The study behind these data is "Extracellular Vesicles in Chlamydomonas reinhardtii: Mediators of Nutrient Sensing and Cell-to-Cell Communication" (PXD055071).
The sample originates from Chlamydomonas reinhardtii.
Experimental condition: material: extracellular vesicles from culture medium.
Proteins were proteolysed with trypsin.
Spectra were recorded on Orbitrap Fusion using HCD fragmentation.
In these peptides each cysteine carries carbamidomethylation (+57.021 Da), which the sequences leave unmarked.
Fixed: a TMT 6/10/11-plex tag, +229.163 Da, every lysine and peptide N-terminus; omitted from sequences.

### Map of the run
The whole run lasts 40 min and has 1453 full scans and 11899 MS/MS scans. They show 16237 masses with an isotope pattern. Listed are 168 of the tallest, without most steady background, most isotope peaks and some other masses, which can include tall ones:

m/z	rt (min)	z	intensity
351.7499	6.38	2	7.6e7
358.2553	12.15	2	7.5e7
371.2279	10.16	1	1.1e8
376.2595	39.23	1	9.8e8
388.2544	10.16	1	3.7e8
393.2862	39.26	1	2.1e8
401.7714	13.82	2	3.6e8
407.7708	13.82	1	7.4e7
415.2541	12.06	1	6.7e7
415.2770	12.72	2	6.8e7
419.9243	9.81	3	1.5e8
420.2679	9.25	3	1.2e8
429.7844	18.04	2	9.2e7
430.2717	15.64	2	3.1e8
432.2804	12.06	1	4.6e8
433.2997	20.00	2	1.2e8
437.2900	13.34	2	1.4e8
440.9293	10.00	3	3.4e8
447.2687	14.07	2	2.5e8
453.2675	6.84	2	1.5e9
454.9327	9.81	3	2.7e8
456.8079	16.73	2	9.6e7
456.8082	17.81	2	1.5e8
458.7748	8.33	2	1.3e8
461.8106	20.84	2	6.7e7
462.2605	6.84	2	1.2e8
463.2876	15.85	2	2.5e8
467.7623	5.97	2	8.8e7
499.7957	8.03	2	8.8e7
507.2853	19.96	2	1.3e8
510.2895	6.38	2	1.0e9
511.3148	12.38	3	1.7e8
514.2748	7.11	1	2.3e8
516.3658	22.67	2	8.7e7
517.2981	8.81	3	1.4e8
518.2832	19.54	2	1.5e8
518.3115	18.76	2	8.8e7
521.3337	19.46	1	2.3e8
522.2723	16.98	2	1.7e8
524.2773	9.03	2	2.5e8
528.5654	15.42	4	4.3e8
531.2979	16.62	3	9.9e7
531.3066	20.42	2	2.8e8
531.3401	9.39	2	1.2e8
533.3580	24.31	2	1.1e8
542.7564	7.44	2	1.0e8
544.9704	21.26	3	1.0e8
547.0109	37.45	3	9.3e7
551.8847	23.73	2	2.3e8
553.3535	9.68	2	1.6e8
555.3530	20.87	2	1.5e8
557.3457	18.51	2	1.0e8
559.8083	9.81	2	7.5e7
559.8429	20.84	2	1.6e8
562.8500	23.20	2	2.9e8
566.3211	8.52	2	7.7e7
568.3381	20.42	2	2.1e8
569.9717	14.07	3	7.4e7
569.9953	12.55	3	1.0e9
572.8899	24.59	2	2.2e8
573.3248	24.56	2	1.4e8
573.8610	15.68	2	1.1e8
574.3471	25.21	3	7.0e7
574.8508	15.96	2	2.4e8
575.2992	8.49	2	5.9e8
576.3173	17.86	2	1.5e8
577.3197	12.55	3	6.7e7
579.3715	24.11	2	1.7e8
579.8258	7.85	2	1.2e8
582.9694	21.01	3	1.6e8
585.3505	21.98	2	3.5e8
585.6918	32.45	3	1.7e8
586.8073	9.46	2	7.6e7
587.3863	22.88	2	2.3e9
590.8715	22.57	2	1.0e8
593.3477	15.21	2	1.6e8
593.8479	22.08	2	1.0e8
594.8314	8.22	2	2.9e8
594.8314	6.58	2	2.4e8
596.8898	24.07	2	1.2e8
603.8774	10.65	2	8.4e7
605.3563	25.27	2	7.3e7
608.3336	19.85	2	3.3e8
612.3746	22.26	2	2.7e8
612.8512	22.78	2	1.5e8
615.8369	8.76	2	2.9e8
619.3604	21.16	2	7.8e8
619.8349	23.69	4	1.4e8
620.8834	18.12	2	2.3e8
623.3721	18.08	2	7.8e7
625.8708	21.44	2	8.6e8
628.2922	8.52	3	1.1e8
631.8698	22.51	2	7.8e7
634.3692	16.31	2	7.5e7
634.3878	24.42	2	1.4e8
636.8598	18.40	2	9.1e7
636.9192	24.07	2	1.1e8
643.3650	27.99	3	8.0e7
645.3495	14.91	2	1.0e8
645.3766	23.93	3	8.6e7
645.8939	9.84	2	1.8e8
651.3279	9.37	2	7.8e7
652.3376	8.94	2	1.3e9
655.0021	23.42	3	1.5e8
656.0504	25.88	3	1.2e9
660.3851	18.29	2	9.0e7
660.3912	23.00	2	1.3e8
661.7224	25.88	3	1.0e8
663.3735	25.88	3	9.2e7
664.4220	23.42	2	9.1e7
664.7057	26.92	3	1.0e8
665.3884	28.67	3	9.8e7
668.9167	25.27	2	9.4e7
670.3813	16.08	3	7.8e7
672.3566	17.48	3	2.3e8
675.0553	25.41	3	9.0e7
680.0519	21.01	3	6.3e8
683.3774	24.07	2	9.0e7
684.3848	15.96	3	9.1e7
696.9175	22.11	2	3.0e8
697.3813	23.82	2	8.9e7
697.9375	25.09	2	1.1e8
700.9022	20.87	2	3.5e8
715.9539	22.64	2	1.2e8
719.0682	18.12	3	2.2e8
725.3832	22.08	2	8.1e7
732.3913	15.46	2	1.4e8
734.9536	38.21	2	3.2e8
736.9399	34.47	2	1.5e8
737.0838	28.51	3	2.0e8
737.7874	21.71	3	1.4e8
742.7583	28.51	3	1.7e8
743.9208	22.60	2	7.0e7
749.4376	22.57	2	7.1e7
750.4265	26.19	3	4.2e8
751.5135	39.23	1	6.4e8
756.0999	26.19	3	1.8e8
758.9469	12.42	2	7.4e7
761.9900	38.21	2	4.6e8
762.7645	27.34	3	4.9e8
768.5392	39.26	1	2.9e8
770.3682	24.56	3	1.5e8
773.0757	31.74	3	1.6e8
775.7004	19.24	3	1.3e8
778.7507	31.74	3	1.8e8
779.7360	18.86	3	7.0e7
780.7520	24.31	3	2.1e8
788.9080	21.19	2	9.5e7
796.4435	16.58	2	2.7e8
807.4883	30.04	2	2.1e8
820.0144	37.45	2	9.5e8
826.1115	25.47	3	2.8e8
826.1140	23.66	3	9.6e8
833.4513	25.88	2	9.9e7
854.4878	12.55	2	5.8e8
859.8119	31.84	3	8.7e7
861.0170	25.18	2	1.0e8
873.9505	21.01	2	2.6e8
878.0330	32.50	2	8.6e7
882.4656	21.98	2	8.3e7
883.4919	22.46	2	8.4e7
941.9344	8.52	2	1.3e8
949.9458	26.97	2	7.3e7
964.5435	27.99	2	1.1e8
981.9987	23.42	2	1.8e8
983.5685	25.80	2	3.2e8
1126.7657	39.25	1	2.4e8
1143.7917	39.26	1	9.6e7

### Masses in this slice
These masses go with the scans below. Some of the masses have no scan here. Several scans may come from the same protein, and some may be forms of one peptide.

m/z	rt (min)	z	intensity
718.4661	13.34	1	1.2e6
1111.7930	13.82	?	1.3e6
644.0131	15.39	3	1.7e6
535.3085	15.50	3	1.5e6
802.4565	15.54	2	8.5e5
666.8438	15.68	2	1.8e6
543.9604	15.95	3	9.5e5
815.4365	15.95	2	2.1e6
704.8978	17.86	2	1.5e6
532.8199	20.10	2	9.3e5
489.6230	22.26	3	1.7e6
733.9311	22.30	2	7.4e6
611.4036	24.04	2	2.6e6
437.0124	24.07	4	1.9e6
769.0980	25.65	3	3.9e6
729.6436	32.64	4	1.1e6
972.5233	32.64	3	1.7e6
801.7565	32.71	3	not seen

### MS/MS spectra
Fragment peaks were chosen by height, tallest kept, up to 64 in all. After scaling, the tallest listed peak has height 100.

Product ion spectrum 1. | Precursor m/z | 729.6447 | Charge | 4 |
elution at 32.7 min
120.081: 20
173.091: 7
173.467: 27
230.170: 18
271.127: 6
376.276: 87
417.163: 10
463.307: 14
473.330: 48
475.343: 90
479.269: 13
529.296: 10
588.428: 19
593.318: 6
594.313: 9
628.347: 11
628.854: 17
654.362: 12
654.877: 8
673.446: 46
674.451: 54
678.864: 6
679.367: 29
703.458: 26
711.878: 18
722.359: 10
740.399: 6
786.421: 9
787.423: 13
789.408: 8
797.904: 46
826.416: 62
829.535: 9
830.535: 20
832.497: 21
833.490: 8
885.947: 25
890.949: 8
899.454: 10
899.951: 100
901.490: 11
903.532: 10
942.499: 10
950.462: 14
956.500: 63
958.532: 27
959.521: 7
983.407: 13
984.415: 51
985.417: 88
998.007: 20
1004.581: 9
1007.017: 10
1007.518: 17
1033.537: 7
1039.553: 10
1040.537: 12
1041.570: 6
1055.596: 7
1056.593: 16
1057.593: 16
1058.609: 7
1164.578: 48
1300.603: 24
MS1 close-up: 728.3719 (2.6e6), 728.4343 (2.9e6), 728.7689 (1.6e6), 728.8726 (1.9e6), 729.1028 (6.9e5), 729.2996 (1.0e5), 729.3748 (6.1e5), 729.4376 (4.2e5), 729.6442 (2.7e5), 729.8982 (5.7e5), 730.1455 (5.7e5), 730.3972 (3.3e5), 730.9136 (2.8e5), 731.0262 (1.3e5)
Identified fragments:
* 376.276 = y1 +K
* 475.343 = y2 +V
* 588.428 = y3 +L
* 703.458 = y4 +D
* 832.497 = y5 +E
* 903.532 = y6 +A
* 1004.581 = y7 +T
* 593.318 = b3 +SFE
* 722.359 = b4 +E
* 950.462 = b6 +LD
* 654.362 = b7^2 +K
* 711.878 = b8^2 +D
* 740.399 = b9^2 +G
* 797.904 = b10^2 +D
* 826.416 = b11^2 +G
* 899.951 = b12^2 +F
* 956.500 = b13^2 +I
* 1007.017 = b14^2 +T
* 1164.578 = b17^2 +AED
* 890.949 = b12-18^2
* 998.007 = b14-18^2
* 1033.537 = b15-18^2
* 173.091 = internal-TA
* 417.163 = internal-TAED
* 120.081 = imm. F
* 230.170 = tag ion
* 1007.518 = b14^2 isotope
What it could be:
- SFEELDKDGDGFITAEDLVK (confidence 0.99)
From: Calcium-dependent protein kinase (CHLRE_13g571700v5, A8HSJ3)
Likely also present: VGDLGDLGVQAVGVPISK (3+), giving y2 463.307, y4 673.446, b6 786.421, y6 829.535, b9 1055.596

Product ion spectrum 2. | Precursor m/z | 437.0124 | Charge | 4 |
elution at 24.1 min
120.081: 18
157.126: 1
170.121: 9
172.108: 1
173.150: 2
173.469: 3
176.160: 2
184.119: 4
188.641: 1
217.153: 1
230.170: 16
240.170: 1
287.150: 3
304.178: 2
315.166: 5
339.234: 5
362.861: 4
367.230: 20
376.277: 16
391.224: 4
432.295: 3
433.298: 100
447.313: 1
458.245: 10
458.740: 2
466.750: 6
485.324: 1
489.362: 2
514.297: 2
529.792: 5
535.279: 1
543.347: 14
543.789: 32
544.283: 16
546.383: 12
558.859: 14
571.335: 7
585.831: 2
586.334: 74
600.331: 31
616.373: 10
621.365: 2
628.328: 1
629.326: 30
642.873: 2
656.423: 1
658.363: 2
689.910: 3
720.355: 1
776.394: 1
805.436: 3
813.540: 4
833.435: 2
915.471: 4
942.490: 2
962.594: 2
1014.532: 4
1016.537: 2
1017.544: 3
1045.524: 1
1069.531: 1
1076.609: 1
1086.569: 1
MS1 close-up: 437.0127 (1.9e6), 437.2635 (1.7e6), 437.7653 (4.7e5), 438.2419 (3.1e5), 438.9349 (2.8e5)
Identified fragments:
* 376.277 = y1 +K
* 188.641 = y1^2
* 433.298 = y2 +G
* 217.153 = y2^2
* 546.383 = y3 +I
* 813.540 = y6 +PGL
* 485.324 = y7^2 +R
* 558.859 = y8^2 +F
* 616.373 = y9^2 +D
* 689.910 = y10^2 +F
* 367.230 = b1 +H
* 184.119 = b1^2
* 514.297 = b2 +F
* 629.326 = b3 +D
* 315.166 = b3^2
* 776.394 = b4 +F
* 466.750 = b5^2 +R
* 1086.569 = b7 +PG
* 543.789 = b7^2
* 362.861 = b7^3
* 600.331 = b8^2 +L
* 915.471 = b5-17
* 535.279 = b7-17^2
* 339.234 = a1
* 304.178 = internal-FR
* 120.081 = imm. F
* 230.170 = tag ion
What it could be:
- HFDFRPGLIGK (confidence 0.99)
From: S-adenosylmethionine synthase (METM, A8HYU5)

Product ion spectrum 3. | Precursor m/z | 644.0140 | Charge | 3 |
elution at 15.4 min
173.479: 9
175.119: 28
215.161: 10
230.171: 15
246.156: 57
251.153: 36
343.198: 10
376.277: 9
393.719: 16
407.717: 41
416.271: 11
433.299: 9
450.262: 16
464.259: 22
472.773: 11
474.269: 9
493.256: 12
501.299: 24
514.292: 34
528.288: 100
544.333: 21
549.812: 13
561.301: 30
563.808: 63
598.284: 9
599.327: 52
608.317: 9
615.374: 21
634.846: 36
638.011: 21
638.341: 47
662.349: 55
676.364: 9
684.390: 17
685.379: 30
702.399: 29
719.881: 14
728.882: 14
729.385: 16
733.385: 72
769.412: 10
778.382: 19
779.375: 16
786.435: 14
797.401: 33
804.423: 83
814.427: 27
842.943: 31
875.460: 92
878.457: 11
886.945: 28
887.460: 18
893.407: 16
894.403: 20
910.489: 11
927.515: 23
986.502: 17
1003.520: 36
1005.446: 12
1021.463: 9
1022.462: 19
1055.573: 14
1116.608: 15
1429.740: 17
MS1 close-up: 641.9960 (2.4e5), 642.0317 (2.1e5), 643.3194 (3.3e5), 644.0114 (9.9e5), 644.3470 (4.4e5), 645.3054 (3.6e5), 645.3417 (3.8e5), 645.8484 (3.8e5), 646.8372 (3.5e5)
Identified fragments:
* 175.119 = y1 +R
* 246.156 = y2 +A
* 474.269 = y4 +VE
* 561.301 = y5 +S
* 662.349 = y6 +T
* 733.385 = y7 +A
* 804.423 = y8 +A
* 875.460 = y9 +A
* 1003.520 = y10 +Q
* 1116.608 = y11 +L
* 1429.740 = y14 +PSE
* 501.299 = b2 +RD
* 251.153 = b2^2
* 685.379 = b4 +PS
* 343.198 = b4^2
* 814.427 = b5 +E
* 407.717 = b5^2
* 927.515 = b6 +L
* 464.259 = b6^2
* 1055.573 = b7 +Q
* 528.288 = b7^2
* 563.808 = b8^2 +A
* 599.327 = b9^2 +A
* 634.846 = b10^2 +A
* 728.882 = b12^2 +TS
* 842.943 = b14^2 +VE
* 878.457 = b15^2 +A
* 493.256 = y10-18^2
* 797.401 = b5-17
* 910.489 = b6-17
* 676.364 = b11-18^2
* 719.881 = b12-18^2
* 769.412 = b13-18^2
* 786.435 = a5
* 638.011 = p-18^3
* 638.341 = p-17^3
* 230.171 = tag ion
* 729.385 = b12^2 isotope
What it could be:
- RDPSELQAAATSVEAR (confidence 0.99)
From: Mitochondrial NADH:ubiquinone oxidoreductase 16 kDa subunit (CHLRE_08g378050v5, Q6QAY0)

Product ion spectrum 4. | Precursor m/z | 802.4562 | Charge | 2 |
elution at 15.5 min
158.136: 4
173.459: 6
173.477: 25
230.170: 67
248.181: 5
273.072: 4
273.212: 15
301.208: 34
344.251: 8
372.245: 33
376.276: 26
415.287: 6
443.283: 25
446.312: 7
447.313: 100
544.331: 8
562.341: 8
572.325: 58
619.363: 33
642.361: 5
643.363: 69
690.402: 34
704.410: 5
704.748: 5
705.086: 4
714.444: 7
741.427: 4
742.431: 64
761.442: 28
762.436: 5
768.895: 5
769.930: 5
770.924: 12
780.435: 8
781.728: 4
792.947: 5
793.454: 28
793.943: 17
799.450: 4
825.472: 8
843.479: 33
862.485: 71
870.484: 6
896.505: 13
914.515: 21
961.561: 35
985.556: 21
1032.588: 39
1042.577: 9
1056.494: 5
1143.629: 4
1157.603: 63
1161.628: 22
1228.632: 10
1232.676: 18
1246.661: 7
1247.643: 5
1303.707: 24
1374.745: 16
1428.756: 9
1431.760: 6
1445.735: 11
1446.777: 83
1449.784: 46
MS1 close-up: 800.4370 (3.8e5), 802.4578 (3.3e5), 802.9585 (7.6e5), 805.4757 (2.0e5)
Identified fragments:
* 376.276 = y1 +K
* 447.313 = y2 +A
* 562.341 = y3 +D
* 619.363 = y4 +G
* 690.402 = y5 +A
* 761.442 = y6 +A
* 862.485 = y7 +T
* 961.561 = y8 +V
* 1032.588 = y9 +A
* 1161.628 = y10 +E
* 1232.676 = y11 +A
* 1303.707 = y12 +A
* 301.208 = b1 +A
* 372.245 = b2 +A
* 443.283 = b3 +A
* 572.325 = b4 +E
* 643.363 = b5 +A
* 742.431 = b6 +V
* 843.479 = b7 +T
* 914.515 = b8 +A
* 985.556 = b9 +A
* 1042.577 = b10 +G
* 1157.603 = b11 +D
* 1228.632 = b12 +A
* 544.331 = y3-18
* 1143.629 = y10-18
* 825.472 = b7-18
* 896.505 = b8-18
* 273.212 = a1
* 344.251 = a2
* 415.287 = a3
* 793.454 = p-18^2
* 793.943 = p-17^2
* 230.170 = tag ion
What it could be:
- AAAEAVTAAGDAK (confidence 0.99)
From: Uncharacterized protein (CHLRE_24g755497v5, A0A2K3CN34)

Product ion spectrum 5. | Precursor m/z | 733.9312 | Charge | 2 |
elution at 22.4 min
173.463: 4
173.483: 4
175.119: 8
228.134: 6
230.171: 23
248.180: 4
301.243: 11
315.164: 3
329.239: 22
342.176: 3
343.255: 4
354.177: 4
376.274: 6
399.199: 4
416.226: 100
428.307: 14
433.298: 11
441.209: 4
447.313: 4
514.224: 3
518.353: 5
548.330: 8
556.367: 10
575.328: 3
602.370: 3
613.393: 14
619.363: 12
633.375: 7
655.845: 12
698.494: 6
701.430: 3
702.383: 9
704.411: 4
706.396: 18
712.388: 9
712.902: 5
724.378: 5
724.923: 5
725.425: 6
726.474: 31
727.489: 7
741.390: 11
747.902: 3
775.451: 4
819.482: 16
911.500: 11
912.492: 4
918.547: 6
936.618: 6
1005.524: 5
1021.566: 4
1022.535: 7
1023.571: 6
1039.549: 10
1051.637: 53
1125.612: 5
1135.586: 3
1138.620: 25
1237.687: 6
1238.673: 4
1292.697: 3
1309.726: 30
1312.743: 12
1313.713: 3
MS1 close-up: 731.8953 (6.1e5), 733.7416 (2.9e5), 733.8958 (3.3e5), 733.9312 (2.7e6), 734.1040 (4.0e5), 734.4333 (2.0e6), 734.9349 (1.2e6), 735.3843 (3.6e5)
Identified fragments:
* 175.119 = y1 +R
* 416.226 = y4 +GPS
* 741.390 = y7 +PID
* 911.500 = y9 +GL
* 1039.549 = y10 +Q
* 1138.620 = y11 +V
* 329.239 = b1 +V
* 428.307 = b2 +V
* 556.367 = b3 +Q
* 613.393 = b4 +G
* 726.474 = b5 +L
* 936.618 = b7 +PI
* 1051.637 = b8 +D
* 342.176 = y3-17
* 399.199 = y4-17
* 514.224 = y5-17
* 1022.535 = y10-17
* 301.243 = a1
* 724.923 = p-18^2
* 725.425 = p-17^2
* 228.134 = internal-VQ
* 230.171 = tag ion
What it could be:
- VVQGLPIDGPSR (confidence 0.99)
From: Malate dehydrogenase (CHLRE_02g145800v5, A0A2K3E3Q0)

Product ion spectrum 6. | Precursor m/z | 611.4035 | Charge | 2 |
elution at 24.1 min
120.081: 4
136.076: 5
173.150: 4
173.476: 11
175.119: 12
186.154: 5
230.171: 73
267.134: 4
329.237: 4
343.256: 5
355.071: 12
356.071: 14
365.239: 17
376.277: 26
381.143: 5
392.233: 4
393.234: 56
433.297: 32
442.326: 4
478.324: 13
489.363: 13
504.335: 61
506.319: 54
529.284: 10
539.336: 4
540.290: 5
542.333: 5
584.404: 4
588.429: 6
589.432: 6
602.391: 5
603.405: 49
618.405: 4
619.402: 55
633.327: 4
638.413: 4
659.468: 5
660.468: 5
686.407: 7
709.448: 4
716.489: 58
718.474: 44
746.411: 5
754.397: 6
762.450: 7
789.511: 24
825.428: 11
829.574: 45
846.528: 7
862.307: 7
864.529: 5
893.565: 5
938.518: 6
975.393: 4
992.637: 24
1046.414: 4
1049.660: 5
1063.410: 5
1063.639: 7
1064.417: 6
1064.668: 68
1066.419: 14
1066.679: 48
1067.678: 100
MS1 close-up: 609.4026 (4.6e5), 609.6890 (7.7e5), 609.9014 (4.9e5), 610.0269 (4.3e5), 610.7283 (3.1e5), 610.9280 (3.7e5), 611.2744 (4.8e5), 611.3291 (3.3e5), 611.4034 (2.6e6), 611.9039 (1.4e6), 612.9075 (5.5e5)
Identified fragments:
* 376.277 = y1 +K
* 433.297 = y2 +G
* 504.335 = y3 +A
* 603.405 = y4 +V
* 716.489 = y5 +L
* 829.574 = y6 +I
* 393.234 = b1 +Y
* 506.319 = b2 +I
* 619.402 = b3 +L
* 718.474 = b4 +V
* 789.511 = b5 +A
* 846.528 = b6 +G
* 365.239 = a1
* 478.324 = a2
* 136.076 = imm. Y
* 230.171 = tag ion
What it could be:
- YILVAGK (confidence 0.99)
From: 3-oxoacyl-[acyl-carrier-protein] synthase (CHLRE_07g335300v5, A8JCK1)

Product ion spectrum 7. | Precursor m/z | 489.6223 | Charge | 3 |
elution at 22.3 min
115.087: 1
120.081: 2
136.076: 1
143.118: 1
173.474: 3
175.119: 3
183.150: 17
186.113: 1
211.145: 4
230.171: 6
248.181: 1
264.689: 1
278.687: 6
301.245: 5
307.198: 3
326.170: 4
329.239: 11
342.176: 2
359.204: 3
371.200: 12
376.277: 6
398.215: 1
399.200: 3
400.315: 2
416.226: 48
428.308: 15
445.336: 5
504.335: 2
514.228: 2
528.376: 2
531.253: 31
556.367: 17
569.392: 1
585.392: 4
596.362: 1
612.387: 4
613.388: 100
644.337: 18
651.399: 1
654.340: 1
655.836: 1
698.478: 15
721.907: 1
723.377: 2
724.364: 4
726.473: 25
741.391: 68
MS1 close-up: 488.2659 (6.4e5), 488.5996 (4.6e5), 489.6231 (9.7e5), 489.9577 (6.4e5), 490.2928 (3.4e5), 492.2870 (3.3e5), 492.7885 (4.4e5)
The same neutral mass as scan 5, in a different charge state and at about the same time. The peaks in common include that scan's b1, b2, b3, b4, b5, y1, y4 and y7.
Identified fragments:
* 175.119 = y1 +R
* 359.204 = y3 +PS
* 416.226 = y4 +G
* 531.253 = y5 +D
* 644.337 = y6 +I
* 741.391 = y7 +P
* 371.200 = y7^2
* 329.239 = b1 +V
* 428.308 = b2 +V
* 556.367 = b3 +Q
* 613.388 = b4 +G
* 726.473 = b5 +L
* 342.176 = y3-17
* 398.215 = y4-18
* 399.200 = y4-17
* 514.228 = y5-17
* 723.377 = y7-18
* 724.364 = y7-17
* 596.362 = b4-17
* 301.245 = a1
* 400.315 = a2
* 528.376 = a3
* 585.392 = a4
* 698.478 = a5
* 183.150 = internal-LP-28
* 211.145 = internal-LP
* 326.170 = internal-PID
* 230.171 = tag ion
What it could be:
- VVQGLPIDGPSR (confidence 0.99)
From: Malate dehydrogenase (CHLRE_02g145800v5, A0A2K3E3Q0)

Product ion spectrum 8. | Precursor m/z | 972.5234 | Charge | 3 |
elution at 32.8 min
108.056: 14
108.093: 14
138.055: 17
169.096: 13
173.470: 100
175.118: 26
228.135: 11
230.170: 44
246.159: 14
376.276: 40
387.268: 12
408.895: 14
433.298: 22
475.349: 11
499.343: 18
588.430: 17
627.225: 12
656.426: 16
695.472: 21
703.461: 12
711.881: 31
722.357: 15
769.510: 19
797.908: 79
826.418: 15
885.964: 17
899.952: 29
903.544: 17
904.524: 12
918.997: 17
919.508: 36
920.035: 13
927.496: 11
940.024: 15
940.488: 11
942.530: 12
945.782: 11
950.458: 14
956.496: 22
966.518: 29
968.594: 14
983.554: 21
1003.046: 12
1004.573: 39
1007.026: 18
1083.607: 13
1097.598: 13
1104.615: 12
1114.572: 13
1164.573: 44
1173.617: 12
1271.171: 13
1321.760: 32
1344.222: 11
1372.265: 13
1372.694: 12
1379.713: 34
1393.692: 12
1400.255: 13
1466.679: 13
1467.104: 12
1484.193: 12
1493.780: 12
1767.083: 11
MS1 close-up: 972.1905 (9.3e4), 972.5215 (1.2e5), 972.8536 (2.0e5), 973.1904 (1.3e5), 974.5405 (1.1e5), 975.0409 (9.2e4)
The same neutral mass as scan 1, at another charge and at about the same time. Recurring here: scan 1's b14^2, b17^2, y1, y2, y3, y4, y6 and y7.
Identified fragments:
* 376.276 = y1 +K
* 475.349 = y2 +V
* 588.430 = y3 +L
* 703.461 = y4 +D
* 903.544 = y6 +AE
* 1004.573 = y7 +T
* 1321.760 = y10 +GFI
* 983.554 = y14^2
* 1097.598 = y16^2 +LD
* 722.357 = b4
* 950.458 = b6 +LD
* 711.881 = b8^2 +KD
* 797.908 = b10^2 +GD
* 826.418 = b11^2 +G
* 899.952 = b12^2 +F
* 956.496 = b13^2 +I
* 1007.026 = b14^2 +T
* 1164.573 = b17^2 +AED
* 966.518 = p-18^3
* 230.170 = tag ion
What it could be:
- SFEELDKDGDGFITAEDLVK (confidence 0.99)
From: Calcium-dependent protein kinase (CHLRE_13g571700v5, A8HSJ3)

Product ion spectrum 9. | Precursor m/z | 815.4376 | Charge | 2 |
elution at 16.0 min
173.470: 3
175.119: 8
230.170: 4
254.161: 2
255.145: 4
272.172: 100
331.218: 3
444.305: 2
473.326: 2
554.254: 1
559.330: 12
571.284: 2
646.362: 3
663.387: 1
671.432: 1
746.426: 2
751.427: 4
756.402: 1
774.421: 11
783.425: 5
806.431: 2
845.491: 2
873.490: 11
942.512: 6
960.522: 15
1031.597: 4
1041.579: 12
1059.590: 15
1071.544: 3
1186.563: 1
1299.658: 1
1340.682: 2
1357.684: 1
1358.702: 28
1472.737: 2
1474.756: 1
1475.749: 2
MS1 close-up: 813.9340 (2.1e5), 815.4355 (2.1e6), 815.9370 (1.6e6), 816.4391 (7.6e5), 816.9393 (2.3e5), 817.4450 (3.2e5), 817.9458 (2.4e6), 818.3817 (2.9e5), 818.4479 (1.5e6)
Identified fragments:
* 175.119 = y1 +R
* 272.172 = y2 +P
* 571.284 = y5 +PSD
* 1071.544 = y10
* 1186.563 = y11 +D
* 1299.658 = y12 +L
* 331.218 = b1 +T
* 444.305 = b2 +L
* 559.330 = b3 +D
* 646.362 = b4 +S
* 774.421 = b5 +Q
* 873.490 = b6 +V
* 960.522 = b7 +S
* 1059.590 = b8 +V
* 1358.702 = b11 +PSD
* 254.161 = y2-18
* 255.145 = y2-17
* 554.254 = y5-17
* 942.512 = b7-18
* 1041.579 = b8-18
* 1340.682 = b11-18
* 746.426 = a5
* 845.491 = a6
* 1031.597 = a8
* 806.431 = p-18^2
* 230.170 = tag ion
What it could be:
- TLDSQVSVPSDPR (confidence 0.99)
From: RRM domain-containing protein (CHLRE_03g177200v5, A0A2K3DXG9)

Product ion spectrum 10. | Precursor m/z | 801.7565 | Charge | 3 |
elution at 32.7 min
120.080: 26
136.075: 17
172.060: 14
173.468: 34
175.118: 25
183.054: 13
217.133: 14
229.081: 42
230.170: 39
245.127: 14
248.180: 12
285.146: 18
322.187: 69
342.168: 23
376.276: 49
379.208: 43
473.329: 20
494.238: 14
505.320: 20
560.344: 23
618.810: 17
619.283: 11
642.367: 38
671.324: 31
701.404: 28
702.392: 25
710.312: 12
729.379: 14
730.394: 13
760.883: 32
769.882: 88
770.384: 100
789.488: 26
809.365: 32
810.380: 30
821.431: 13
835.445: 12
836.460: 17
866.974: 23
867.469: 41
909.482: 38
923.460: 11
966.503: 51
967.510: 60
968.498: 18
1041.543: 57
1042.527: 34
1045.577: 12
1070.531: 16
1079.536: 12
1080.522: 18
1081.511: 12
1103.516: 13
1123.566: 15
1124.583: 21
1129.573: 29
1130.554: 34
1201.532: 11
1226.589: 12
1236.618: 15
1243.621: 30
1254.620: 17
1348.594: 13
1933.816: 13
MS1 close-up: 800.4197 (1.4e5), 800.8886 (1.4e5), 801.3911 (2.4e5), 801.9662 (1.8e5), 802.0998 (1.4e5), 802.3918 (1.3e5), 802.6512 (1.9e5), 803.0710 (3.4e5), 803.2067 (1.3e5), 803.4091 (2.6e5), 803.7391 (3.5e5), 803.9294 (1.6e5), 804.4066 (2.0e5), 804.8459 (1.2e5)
Identified fragments:
* 175.118 = y1 +R
* 322.187 = y2 +F
* 968.498 = y8
* 866.974 = y15^2
* 671.324 = b3 +YYD
* 835.445 = b12^2
* 1041.543 = b16^2
* 120.080 = imm. F
* 136.075 = imm. Y
* 230.170 = tag ion
* 867.469 = y15^2 isotope
What it could be:
- YYDGRPIIVEFSPVTDFR (confidence 0.90)
From: Uncharacterized protein (CHLRE_06g250950v5, A8HYQ9)

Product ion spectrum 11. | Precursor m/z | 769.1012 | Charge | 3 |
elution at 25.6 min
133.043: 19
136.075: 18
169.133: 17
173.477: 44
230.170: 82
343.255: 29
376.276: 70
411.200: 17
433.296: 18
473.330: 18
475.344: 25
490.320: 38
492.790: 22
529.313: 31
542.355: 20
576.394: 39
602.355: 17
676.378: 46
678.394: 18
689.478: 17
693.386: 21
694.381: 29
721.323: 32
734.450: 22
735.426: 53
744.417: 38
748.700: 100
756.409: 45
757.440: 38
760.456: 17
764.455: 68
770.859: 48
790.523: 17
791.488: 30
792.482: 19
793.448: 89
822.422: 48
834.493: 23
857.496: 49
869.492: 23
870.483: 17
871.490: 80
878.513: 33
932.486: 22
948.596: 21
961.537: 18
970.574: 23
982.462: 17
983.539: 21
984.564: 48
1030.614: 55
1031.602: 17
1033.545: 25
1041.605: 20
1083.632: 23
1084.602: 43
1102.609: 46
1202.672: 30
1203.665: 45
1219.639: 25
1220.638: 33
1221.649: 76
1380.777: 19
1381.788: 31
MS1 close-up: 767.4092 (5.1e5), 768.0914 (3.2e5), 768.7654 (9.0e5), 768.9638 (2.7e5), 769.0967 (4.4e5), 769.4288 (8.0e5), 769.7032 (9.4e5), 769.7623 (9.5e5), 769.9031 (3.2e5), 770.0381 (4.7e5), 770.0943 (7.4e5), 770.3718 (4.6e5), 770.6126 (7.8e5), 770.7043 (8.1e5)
Identified fragments:
* 376.276 = y1 +K
* 490.320 = y2 +N
* 678.394 = y4 +ST
* 735.426 = y5 +G
* 834.493 = y6 +V
* 1030.614 = y8 +PV
* 694.381 = b4
* 793.448 = b5 +V
* 1083.632 = y9-18
* 676.378 = b4-18
* 411.200 = internal-PGAGQ
* 230.170 = tag ion
What it could be:
- FM[Oxidation]AVVPGAGQAPVVGSTNK isolated at M+1 (confidence 0.90)
From: Pherophorin domain-containing protein (CHLRE_01g049826v5, A0A2K3E7Y9)

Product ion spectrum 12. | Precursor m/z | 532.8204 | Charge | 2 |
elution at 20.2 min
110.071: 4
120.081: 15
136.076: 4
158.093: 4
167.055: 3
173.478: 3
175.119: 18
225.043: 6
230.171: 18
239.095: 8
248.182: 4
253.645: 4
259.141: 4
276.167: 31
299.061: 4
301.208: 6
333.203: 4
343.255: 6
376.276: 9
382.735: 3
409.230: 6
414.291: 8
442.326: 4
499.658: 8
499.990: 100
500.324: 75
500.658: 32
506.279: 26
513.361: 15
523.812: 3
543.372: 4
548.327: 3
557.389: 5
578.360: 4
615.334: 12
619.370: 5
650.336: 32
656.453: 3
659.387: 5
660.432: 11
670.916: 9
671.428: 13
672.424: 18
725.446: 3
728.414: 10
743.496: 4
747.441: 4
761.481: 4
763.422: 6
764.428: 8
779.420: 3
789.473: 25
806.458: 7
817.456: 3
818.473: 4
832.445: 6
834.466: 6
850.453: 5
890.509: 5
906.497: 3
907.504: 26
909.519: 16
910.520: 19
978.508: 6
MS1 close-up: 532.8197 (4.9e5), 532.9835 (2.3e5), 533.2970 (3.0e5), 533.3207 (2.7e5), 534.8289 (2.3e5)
Identified fragments:
* 175.119 = y1 +R
* 276.167 = y2 +T
* 764.428 = y6
* 301.208 = b1 +A
* 414.291 = b2 +L
* 513.361 = b3 +V
* 660.432 = b4 +F
* 789.473 = b5 +E
* 158.093 = y1-17
* 259.141 = y2-17
* 761.481 = a5
* 523.812 = p-18^2
* 120.081 = imm. F
* 230.171 = tag ion
What it could be:
- ALVFETR (confidence 0.99)
From: CMP/dCMP-type deaminase domain-containing protein (CHLRE_17g728950v5, A0A2K3CQT4)

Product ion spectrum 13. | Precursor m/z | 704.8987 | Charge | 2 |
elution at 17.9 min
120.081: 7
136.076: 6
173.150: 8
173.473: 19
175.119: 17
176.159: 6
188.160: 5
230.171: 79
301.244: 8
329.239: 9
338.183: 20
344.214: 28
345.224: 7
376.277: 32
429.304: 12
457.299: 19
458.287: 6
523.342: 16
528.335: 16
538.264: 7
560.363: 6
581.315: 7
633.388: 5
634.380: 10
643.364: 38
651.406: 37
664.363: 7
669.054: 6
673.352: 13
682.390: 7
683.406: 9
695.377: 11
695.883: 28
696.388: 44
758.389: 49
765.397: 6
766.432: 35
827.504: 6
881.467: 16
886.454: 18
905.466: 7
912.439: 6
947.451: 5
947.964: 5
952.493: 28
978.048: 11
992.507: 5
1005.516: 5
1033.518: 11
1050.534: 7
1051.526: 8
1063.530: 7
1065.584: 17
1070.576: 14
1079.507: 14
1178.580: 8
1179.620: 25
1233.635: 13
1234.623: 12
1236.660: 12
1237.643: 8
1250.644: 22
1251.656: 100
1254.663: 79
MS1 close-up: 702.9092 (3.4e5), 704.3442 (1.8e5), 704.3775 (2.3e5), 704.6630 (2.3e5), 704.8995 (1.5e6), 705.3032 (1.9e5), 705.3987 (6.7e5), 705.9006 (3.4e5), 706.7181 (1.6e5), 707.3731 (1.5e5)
Identified fragments:
* 376.277 = y1 +K
* 523.342 = y2 +F
* 651.406 = y3 +Q
* 766.432 = y4 +D
* 881.467 = y5 +D
* 952.493 = y6 +A
* 1065.584 = y7 +L
* 344.214 = b1 +N
* 457.299 = b2 +L
* 528.335 = b3 +A
* 643.364 = b4 +D
* 758.389 = b5 +D
* 886.454 = b6 +Q
* 1033.518 = b7 +F
* 634.380 = y3-17
* 429.304 = a2
* 695.883 = p-18^2
* 696.388 = p-17^2
* 120.081 = imm. F
* 230.171 = tag ion
What it could be:
- NLADDQFK (confidence 0.99)
From: SF-assemblin (Q39618)

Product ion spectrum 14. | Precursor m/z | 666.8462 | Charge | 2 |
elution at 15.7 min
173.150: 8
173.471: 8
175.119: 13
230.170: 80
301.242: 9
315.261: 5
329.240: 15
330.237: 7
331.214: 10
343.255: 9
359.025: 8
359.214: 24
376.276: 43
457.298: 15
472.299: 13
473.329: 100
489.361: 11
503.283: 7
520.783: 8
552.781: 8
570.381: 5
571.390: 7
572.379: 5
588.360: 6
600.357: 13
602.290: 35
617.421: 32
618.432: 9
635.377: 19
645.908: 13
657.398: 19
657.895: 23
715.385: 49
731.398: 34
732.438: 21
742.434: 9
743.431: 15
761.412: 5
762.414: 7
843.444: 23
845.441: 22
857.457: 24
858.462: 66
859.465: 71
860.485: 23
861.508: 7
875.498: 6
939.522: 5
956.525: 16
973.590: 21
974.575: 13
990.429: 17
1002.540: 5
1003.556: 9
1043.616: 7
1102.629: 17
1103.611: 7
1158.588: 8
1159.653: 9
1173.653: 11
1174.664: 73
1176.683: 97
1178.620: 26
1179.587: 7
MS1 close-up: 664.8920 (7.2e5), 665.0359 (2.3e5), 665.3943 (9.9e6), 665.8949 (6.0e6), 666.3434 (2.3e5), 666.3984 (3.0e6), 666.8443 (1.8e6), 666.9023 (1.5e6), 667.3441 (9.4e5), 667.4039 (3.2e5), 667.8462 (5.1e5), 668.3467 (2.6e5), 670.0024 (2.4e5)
Identified fragments:
* 175.119 = y1 +R
* 602.290 = y5
* 990.429 = y8 +CLD
* 343.255 = b1 +I
* 503.283 = b2 +C
* 731.398 = b4 +LD
* 845.441 = b5 +N
* 315.261 = a1
* 230.170 = tag ion
What it could be:
- ICLDNPSER (confidence 0.90)
From: Uncharacterized protein (CHLRE_24g755497v5, A0A2K3CN34)
Likely also present: VQIGDDPK (2+), giving y1 376.276, b2 457.298, y2 473.329, b3 570.381, y3 588.360, b5 742.434, b6 857.457

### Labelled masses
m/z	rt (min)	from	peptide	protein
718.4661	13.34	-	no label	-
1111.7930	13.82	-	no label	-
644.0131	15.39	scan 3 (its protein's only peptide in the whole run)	RDPSELQAAATSVEAR	Mitochondrial NADH:ubiquinone oxidoreductase 16 kDa subunit (Q6QAY0) (rests on one peptide)
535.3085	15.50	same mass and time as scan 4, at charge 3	AAAEAVTAAGDAK	Uncharacterized protein (A0A2K3CN34)
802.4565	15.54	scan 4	AAAEAVTAAGDAK	Uncharacterized protein (A0A2K3CN34)
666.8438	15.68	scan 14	ICLDNPSER	Uncharacterized protein (A0A2K3CN34)
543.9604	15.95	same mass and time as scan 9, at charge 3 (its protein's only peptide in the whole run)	TLDSQVSVPSDPR	RRM domain-containing protein (A0A2K3DXG9) (rests on one peptide)
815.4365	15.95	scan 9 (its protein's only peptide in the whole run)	TLDSQVSVPSDPR	RRM domain-containing protein (A0A2K3DXG9) (rests on one peptide)
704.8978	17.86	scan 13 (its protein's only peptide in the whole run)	NLADDQFK	SF-assemblin (Q39618) (rests on one peptide)
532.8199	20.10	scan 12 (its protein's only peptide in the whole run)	ALVFETR	CMP/dCMP-type deaminase domain-containing protein (A0A2K3CQT4) (rests on one peptide)
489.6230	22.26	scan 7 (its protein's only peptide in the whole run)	VVQGLPIDGPSR	Malate dehydrogenase (A0A2K3E3Q0) (rests on one peptide)
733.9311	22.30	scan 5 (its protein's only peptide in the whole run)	VVQGLPIDGPSR	Malate dehydrogenase (A0A2K3E3Q0) (rests on one peptide)
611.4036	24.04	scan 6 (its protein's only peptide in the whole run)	YILVAGK	3-oxoacyl-[acyl-carrier-protein] synthase (A8JCK1) (rests on one peptide)
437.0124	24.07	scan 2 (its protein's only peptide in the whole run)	HFDFRPGLIGK	METM (rests on one peptide)
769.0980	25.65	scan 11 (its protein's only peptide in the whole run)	FM[Oxidation]AVVPGAGQAPVVGSTNK isolated at M+1	Pherophorin domain-containing protein (A0A2K3E7Y9) (rests on one peptide)
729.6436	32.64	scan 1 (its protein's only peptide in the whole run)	SFEELDKDGDGFITAEDLVK	Calcium-dependent protein kinase (A8HSJ3) (rests on one peptide)
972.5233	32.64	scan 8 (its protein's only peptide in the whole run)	SFEELDKDGDGFITAEDLVK	Calcium-dependent protein kinase (A8HSJ3) (rests on one peptide)
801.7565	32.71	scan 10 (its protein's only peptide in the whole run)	YYDGRPIIVEFSPVTDFR	Uncharacterized protein (A8HYQ9) (rests on one peptide)

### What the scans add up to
- Scans 4 and 14: 2 peptides of Uncharacterized protein (CHLRE_24g755497v5, A0A2K3CN34). These scans cover residues 151-159 and 201-213 of its 358 residues.